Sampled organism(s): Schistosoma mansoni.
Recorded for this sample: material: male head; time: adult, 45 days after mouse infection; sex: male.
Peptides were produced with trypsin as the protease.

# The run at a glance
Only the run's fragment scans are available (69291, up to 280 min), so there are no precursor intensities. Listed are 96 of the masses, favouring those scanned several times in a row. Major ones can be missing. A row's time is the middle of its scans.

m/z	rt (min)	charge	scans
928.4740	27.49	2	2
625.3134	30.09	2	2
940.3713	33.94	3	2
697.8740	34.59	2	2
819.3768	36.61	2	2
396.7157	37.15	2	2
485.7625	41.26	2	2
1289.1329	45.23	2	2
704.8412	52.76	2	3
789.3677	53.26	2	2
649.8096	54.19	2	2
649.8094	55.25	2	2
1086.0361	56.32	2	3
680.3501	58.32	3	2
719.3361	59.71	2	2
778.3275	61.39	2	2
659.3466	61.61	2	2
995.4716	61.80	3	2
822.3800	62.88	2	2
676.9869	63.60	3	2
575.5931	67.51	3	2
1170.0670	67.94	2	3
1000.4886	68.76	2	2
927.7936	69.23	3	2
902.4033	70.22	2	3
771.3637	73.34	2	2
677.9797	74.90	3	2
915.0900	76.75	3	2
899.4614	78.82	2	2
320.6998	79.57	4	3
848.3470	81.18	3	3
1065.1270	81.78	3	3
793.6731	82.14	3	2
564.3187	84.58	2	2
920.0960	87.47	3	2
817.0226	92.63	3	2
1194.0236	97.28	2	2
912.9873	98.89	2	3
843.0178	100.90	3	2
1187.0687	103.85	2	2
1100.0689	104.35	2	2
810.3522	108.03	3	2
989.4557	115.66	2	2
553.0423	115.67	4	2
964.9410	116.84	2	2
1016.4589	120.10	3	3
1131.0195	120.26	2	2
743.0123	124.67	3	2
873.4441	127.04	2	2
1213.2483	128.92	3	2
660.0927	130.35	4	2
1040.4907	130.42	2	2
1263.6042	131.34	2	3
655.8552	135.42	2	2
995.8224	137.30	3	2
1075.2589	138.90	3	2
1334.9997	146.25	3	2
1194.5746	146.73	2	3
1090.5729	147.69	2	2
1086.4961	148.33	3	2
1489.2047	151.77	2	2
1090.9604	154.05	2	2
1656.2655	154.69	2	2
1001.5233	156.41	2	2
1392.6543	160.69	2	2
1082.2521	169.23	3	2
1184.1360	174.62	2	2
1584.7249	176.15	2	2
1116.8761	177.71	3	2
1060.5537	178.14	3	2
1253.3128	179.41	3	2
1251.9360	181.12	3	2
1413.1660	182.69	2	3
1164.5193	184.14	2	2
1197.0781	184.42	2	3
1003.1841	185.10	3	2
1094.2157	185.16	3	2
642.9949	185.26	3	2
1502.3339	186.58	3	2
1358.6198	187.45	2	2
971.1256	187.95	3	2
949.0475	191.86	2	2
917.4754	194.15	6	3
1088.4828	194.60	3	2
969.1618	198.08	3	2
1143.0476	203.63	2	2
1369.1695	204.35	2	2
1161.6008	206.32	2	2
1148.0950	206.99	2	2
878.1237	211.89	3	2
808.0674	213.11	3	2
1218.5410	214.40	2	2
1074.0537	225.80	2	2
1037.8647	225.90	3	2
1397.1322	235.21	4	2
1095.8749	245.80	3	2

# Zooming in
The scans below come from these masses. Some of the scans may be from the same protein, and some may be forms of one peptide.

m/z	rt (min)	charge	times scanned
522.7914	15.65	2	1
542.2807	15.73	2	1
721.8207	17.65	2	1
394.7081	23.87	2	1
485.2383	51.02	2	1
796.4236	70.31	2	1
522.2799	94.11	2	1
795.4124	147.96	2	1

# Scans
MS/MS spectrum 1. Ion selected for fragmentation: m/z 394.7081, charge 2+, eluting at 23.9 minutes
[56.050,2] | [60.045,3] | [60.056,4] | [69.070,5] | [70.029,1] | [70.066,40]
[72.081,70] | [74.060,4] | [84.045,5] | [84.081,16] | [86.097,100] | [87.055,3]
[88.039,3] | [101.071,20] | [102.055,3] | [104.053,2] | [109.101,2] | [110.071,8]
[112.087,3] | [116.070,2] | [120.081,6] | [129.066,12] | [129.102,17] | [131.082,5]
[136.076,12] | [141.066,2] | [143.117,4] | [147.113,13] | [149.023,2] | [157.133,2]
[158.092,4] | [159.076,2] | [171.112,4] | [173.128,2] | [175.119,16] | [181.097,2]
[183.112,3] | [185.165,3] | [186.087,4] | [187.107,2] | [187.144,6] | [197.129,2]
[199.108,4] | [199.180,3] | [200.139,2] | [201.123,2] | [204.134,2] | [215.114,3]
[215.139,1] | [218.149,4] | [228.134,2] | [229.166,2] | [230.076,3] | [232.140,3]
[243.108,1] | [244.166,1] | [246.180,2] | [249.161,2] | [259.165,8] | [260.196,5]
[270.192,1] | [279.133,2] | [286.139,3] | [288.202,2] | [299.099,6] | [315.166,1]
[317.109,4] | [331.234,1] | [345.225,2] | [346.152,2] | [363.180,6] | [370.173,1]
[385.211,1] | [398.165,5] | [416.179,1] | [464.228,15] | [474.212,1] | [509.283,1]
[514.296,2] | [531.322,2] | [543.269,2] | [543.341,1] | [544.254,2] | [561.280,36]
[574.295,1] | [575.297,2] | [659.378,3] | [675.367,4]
Peak identities: 175.119 -> y1 +R, 232.140 -> y2 +G, 363.180 -> y3 +M, 464.228 -> y4 +T, 561.280 -> y5 +P, 129.066 -> b2 +GA, 228.134 -> b3 +V, 158.092 -> y1-NH3, 215.114 -> y2-NH3, 346.152 -> y3-NH3, 543.269 -> y5-H2O, 544.254 -> y5-NH3, 101.071 -> a2, 200.139 -> a3, 143.117 -> int. AV-CO, 171.112 -> int. AV, 181.097 -> int. PT-H2O, 197.129 -> int. VP, 199.108 -> int. PT, 70.066 -> immonium P, 72.081 -> immonium V, 74.060 -> immonium T, 104.053 -> immonium M, 112.087 -> immonium R-NH3
Match: GAVPTMGR, probability 99%
Protein: Mitochondrial 2-oxoglutarate/malate carrier protein (G4V6B1)

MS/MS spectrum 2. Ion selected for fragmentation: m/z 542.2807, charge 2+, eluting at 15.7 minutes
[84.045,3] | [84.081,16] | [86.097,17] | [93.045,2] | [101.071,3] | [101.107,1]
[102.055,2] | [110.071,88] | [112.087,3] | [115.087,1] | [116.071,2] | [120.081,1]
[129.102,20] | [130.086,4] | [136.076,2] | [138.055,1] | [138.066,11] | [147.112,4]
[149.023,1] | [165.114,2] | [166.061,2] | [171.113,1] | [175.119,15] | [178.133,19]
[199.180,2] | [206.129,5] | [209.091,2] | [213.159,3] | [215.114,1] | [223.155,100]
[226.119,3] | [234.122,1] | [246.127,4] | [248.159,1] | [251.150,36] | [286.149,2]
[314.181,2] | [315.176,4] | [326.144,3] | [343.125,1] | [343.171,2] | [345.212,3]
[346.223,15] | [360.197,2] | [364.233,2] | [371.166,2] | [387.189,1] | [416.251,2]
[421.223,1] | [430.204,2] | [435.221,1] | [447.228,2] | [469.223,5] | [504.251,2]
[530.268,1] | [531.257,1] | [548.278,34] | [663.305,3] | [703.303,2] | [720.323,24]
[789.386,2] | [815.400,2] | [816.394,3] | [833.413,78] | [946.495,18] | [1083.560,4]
Peak identities: 175.119 -> y1 +R, 360.197 -> y3 +GQ, 447.228 -> y4 +S, 548.278 -> y5 +T, 663.305 -> y6 +D, 720.323 -> y7 +G, 833.413 -> y8 +I, 946.495 -> y9 +I, 251.150 -> b2 +HI, 364.233 -> b3 +I, 286.149 -> y2-NH3, 343.171 -> y3-NH3, 430.204 -> y4-NH3, 530.268 -> y5-H2O, 531.257 -> y5-NH3, 703.303 -> y7-NH3, 815.400 -> y8-H2O, 816.394 -> y8-NH3, 346.223 -> b3-H2O, 223.155 -> a2, 171.113 -> int. IG, 387.189 -> int. IGDT, 84.045 -> immonium Q-NH3, 86.097 -> immonium L/I, 101.071 -> immonium Q, 110.071 -> immonium H, 112.087 -> immonium R-NH3
Match: HIIGDTSGQR, probability 99%
Protein: Mitochondrial 2-oxoglutarate/malate carrier protein (G4V6B1)

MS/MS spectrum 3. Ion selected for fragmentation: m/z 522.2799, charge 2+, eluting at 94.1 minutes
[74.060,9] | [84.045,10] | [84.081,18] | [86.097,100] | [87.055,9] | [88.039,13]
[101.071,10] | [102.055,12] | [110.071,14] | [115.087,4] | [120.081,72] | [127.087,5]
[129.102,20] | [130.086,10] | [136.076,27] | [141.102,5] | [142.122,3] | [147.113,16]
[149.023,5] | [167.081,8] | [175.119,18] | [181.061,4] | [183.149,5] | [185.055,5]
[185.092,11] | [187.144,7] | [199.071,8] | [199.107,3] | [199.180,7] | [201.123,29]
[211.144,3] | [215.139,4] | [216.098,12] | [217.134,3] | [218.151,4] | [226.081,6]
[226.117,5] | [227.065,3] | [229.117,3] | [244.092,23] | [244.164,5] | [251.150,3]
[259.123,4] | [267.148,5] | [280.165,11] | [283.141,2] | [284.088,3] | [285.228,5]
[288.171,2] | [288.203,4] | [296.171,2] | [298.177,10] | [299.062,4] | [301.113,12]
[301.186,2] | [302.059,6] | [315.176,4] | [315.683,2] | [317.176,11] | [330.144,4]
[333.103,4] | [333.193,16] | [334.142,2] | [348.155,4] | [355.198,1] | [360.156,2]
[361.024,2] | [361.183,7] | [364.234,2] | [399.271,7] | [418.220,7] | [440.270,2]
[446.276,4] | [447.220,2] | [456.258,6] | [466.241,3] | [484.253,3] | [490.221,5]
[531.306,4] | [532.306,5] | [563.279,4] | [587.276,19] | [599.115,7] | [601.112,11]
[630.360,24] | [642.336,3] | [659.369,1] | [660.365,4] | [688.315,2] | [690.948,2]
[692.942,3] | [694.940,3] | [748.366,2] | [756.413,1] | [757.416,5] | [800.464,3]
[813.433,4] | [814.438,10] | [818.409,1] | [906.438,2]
Peak identities: 147.113 -> y1 +K, 333.193 -> y2 +W, 446.276 -> y3 +L, 630.360 -> y5 +PS, 315.683 -> y5++, 800.464 -> y7 +GI, 244.092 -> b2 +NE, 301.113 -> b3 +G, 129.102 -> y1-H2O, 130.086 -> y1-NH3, 226.081 -> b2-H2O, 227.065 -> b2-NH3, 284.088 -> b3-NH3, 87.055 -> a1, 216.098 -> a2, 280.165 -> int. IPS-H2O, 298.177 -> int. IPS, 355.198 -> int. GIPS, 484.253 -> int. PSLW, 84.045 -> immonium E-H2O, 84.081 -> immonium K-NH3, 86.097 -> immonium L/I, 102.055 -> immonium E
Match: NEGIPSLWK, probability 99%
Protein: Mitochondrial 2-oxoglutarate/malate carrier protein (G4V6B1)
Apparently also in the isolation window: DIGPQIGWR, charge 2, m/z 521.28; its peaks: 175.119 -> y1, 229.117 -> b2, 418.220 -> y3, 531.306 -> y4, 756.413 -> y6, 813.433 -> y7

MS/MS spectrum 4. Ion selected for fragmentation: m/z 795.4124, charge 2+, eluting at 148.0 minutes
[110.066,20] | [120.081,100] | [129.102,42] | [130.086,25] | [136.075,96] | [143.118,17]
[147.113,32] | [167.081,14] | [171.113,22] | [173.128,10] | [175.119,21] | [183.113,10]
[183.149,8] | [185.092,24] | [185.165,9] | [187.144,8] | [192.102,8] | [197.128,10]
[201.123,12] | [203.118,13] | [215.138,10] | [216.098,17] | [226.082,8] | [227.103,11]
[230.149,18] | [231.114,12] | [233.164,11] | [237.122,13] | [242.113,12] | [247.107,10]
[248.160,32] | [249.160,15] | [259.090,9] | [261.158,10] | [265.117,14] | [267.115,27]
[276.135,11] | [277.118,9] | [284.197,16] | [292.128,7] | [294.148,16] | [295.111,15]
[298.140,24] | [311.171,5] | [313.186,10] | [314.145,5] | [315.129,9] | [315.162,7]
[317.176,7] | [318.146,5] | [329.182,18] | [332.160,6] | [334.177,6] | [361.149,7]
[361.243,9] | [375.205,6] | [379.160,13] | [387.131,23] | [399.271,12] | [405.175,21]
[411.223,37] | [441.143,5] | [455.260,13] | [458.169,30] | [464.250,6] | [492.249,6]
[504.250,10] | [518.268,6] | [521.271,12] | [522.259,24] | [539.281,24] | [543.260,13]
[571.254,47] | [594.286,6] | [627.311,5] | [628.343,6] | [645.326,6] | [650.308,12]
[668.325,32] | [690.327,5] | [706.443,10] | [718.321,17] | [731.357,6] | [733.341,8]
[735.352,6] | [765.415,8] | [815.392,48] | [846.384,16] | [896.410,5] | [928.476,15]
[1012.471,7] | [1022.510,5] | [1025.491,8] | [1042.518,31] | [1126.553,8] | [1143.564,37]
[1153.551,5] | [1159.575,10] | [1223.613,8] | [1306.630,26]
Peak identities: 147.113 -> y1 +K, 248.160 -> y2 +T, 411.223 -> y3 +Y, 539.281 -> y4 +Q, 668.325 -> y5 +E, 815.392 -> y6 +F, 928.476 -> y7 +L, 1042.518 -> y8 +N, 1143.564 -> y9 +T, 1306.630 -> y10 +Y, 171.113 -> b2 +LG, 284.197 -> b3 +I, 129.102 -> y1-H2O, 130.086 -> y1-NH3, 230.149 -> y2-H2O, 521.271 -> y4-H2O, 522.259 -> y4-NH3, 650.308 -> y5-H2O, 1025.491 -> y8-NH3, 645.326 -> b6-NH3, 143.118 -> a2, 216.098 -> int. TN, 233.164 -> int. LF-CO, 237.122 -> int. YT-CO, 247.107 -> int. YT-H2O, 261.158 -> int. LF, 265.117 -> int. YT, 277.118 -> int. FE, 292.128 -> int. QY, 311.171 -> int. TNL-H2O, 329.182 -> int. TNL, 334.177 -> int. GIY, 361.149 -> int. YTN-H2O, 375.205 -> int. NLF, 379.160 -> int. YTN, 405.175 -> int. FEQ, 120.081 -> immonium F, 136.075 -> immonium Y
Match: LGIYTNLFEQYTK, probability 99%
Protein: Mitochondrial 2-oxoglutarate/malate carrier protein (G4V6B1)

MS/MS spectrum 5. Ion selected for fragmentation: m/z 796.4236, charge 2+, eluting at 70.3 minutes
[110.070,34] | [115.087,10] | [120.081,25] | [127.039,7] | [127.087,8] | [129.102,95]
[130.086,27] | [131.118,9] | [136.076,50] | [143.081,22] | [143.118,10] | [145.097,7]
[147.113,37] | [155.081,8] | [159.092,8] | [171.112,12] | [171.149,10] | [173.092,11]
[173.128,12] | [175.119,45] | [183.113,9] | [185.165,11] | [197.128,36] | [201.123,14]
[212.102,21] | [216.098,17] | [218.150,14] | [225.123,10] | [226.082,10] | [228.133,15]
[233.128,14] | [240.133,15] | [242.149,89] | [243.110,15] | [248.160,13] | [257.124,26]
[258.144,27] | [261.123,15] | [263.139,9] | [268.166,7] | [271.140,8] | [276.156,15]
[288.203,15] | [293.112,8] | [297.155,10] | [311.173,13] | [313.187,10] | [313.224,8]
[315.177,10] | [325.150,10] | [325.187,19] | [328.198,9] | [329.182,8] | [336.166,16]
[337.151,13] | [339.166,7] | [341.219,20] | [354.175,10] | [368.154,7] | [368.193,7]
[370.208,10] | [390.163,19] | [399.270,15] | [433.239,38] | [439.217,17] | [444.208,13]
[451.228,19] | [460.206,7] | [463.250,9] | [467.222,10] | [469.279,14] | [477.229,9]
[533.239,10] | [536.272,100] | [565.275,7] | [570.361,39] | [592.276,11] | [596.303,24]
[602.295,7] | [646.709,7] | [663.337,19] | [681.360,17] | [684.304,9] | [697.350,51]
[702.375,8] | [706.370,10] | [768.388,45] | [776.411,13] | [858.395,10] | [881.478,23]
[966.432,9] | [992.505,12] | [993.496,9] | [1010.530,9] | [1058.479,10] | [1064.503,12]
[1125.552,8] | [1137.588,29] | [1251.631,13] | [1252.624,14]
Peak identities: 147.113 -> y1 +K, 218.150 -> y2 +A, 433.239 -> y4 +SQ, 596.303 -> y5 +Y, 697.350 -> y6 +T, 768.388 -> y7 +A, 881.478 -> y8 +L, 1137.588 -> y11 +GAQ, 1251.631 -> y12 +N, 143.081 -> b2 +AA, 242.149 -> b3 +V, 341.219 -> b4 +V, 129.102 -> y1-H2O, 130.086 -> y1-NH3, 201.123 -> y2-NH3, 328.198 -> y3-H2O, 329.182 -> y3-NH3, 992.505 -> y9-NH3, 115.087 -> a2, 313.224 -> a4, 243.110 -> int. NGA, 257.124 -> int. GAQ, 271.140 -> int. VNG, 313.187 -> int. VVN, 370.208 -> int. VVNG, 136.076 -> immonium Y, 1252.624 -> y12 isotope
Match: AAVVNGAQLATYSQAK, probability 99%
Protein: Mitochondrial 2-oxoglutarate/malate carrier protein (G4V6B1)

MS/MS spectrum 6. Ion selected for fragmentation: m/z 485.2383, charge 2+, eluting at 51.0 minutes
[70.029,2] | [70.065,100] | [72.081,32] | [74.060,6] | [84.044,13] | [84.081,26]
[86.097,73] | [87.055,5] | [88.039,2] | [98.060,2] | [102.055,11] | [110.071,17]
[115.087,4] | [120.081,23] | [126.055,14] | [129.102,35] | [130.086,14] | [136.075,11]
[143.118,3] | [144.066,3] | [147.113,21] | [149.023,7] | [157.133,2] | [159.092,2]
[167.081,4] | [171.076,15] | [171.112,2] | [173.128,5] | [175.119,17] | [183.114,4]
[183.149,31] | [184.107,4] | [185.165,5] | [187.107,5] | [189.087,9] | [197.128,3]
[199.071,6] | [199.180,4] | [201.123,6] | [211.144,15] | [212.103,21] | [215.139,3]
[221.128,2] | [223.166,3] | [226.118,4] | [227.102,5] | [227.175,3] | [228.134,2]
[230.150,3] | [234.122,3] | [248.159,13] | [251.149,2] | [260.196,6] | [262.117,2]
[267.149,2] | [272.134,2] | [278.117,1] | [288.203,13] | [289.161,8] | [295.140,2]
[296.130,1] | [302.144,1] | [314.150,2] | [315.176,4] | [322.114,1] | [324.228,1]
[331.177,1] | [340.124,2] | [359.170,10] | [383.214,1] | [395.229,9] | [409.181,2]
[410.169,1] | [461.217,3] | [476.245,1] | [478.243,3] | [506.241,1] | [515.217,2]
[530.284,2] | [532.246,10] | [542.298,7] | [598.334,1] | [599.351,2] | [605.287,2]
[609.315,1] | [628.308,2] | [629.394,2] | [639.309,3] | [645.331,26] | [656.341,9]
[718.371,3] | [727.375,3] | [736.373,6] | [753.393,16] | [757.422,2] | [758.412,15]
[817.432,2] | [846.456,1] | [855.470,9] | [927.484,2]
Peak identities: 147.113 -> y1 +K, 248.159 -> y2 +T, 395.229 -> y3 +F, 542.298 -> y4 +F, 656.341 -> y5 +N, 753.393 -> y6 +P, 129.102 -> y1-H2O, 130.086 -> y1-NH3, 230.150 -> y2-H2O, 639.309 -> y5-NH3, 736.373 -> y6-NH3, 199.071 -> b2-H2O, 410.169 -> b4-H2O, 102.055 -> a1, 189.087 -> a2, 359.170 -> int. PNF, 506.241 -> int. PNFF, 70.065 -> immonium P, 74.060 -> immonium T, 84.044 -> immonium E-H2O, 84.081 -> immonium K-NH3, 87.055 -> immonium N, 120.081 -> immonium F
Match: ESPNFFTK, probability 99%
Protein: Mitochondrial 2-oxoglutarate/malate carrier protein (G4V6B1)

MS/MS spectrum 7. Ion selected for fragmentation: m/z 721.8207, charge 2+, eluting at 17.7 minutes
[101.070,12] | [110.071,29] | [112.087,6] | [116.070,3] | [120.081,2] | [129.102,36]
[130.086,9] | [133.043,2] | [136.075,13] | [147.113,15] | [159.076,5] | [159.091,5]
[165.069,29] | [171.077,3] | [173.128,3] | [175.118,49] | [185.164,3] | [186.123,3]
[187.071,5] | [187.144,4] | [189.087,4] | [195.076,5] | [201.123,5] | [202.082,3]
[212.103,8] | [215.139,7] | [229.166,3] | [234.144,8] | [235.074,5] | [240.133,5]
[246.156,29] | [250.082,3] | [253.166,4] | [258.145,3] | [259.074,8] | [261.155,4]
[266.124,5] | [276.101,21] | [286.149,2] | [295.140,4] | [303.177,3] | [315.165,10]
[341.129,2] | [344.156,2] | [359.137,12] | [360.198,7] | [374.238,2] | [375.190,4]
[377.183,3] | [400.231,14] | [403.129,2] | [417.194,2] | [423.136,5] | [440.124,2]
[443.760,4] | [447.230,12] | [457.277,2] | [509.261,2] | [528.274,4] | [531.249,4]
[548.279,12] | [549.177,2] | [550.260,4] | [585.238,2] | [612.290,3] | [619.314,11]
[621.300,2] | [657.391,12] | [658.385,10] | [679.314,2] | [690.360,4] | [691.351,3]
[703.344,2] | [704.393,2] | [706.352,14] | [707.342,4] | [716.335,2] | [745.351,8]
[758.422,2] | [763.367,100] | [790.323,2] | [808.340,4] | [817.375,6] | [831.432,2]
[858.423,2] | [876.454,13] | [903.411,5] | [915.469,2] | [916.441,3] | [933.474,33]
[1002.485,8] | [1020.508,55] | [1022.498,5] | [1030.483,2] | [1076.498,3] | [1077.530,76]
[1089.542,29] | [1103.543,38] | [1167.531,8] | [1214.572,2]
Peak identities: 175.118 -> y1 +R, 303.177 -> y2 +Q, 360.198 -> y3 +G, 447.230 -> y4 +S, 548.279 -> y5 +T, 619.314 -> y6 +A, 706.352 -> y7 +S, 763.367 -> y8 +G, 876.454 -> y9 +I, 933.474 -> y10 +G, 1020.508 -> y11 +S, 1167.531 -> y12 +M[Oxidation], 276.101 -> b2 +M[Oxidation]Q, 423.136 -> b3 +M[Oxidation], 286.149 -> y2-NH3, 531.249 -> y5-NH3, 745.351 -> y8-H2O, 915.469 -> y10-H2O, 916.441 -> y10-NH3, 1002.485 -> y11-H2O, 1103.543 -> y12-CH4SO, 212.103 -> b2-CH4SO, 259.074 -> b2-NH3, 359.137 -> b3-CH4SO, 549.177 -> b5-H2O, 240.133 -> int. SGI-H2O, 258.145 -> int. SGI, 315.165 -> int. SGIG, 101.070 -> immonium Q, 112.087 -> immonium R-NH3
Match: M[Oxidation]QM[Oxidation]SGIGSATSGQR, probability 99%
Protein: Mitochondrial 2-oxoglutarate/malate carrier protein (G4V6B1)

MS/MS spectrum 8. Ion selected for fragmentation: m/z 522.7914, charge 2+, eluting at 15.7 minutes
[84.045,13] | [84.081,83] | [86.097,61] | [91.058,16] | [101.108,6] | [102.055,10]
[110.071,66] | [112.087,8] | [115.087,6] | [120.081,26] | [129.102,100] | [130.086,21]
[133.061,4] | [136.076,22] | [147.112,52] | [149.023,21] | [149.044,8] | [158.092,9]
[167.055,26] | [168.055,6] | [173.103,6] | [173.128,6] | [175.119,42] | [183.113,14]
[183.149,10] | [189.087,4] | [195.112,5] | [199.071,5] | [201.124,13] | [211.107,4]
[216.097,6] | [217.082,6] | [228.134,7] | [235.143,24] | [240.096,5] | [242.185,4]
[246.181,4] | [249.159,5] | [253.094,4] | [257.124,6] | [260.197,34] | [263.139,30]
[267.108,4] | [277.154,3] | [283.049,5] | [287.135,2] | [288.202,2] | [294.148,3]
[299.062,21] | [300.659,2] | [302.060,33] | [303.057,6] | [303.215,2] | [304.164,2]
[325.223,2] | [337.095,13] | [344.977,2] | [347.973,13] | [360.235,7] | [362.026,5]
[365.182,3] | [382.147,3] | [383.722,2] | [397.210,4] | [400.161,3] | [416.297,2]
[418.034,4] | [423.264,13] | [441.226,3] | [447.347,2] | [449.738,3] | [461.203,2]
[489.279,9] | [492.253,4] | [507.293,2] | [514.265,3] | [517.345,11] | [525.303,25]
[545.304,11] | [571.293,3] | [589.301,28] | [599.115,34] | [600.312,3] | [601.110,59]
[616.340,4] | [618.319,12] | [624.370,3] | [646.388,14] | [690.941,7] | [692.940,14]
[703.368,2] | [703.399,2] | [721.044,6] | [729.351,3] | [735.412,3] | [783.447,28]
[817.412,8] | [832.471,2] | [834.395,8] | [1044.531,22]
Peak identities: 147.112 -> y1 +K, 294.148 -> y2 +M[Oxidation], 492.253 -> y4 +PT, 589.301 -> y5 +P, 817.412 -> y7 +EV, 449.738 -> b8++, 129.102 -> y1-H2O, 130.086 -> y1-NH3, 525.303 -> y5-CH4SO, 571.293 -> y5-H2O, 624.370 -> y6-CH4SO, 441.226 -> b8-NH3++, 101.108 -> a1, 84.045 -> immonium E-H2O, 84.081 -> immonium K-NH3, 102.055 -> immonium E
Match: KVEVPPTM[Oxidation]K, probability 90%
Protein: Mitochondrial 2-oxoglutarate/malate carrier protein (G4V6B1)
Apparently also in the isolation window: FDHETLKR, charge 2, m/z 523.27; its peaks: 175.119 -> y1, 303.215 -> y2, 400.161 -> b3, 416.297 -> y3, 517.345 -> y4, 646.388 -> y5, 783.447 -> y6

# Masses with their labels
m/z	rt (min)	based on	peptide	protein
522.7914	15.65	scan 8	KVEVPPTM[Oxidation]K	Mitochondrial 2-oxoglutarate/malate carrier protein (G4V6B1)
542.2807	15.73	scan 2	HIIGDTSGQR	Mitochondrial 2-oxoglutarate/malate carrier protein (G4V6B1)
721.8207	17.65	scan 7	M[Oxidation]QM[Oxidation]SGIGSATSGQR	Mitochondrial 2-oxoglutarate/malate carrier protein (G4V6B1)
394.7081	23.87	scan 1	GAVPTMGR	Mitochondrial 2-oxoglutarate/malate carrier protein (G4V6B1)
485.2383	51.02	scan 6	ESPNFFTK	Mitochondrial 2-oxoglutarate/malate carrier protein (G4V6B1)
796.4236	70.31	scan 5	AAVVNGAQLATYSQAK	Mitochondrial 2-oxoglutarate/malate carrier protein (G4V6B1)
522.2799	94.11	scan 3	NEGIPSLWK	Mitochondrial 2-oxoglutarate/malate carrier protein (G4V6B1)
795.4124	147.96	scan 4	LGIYTNLFEQYTK	Mitochondrial 2-oxoglutarate/malate carrier protein (G4V6B1)

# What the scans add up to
- Scans 1, 2, 3, 4, 5, 6, 7 and 8: 8 peptides of Mitochondrial 2-oxoglutarate/malate carrier protein (G4V6B1). These scans cover residues 7-15, 40-53, 90-102, 106-113, 174-197, 263-271 and 301-310 of its 314 residues.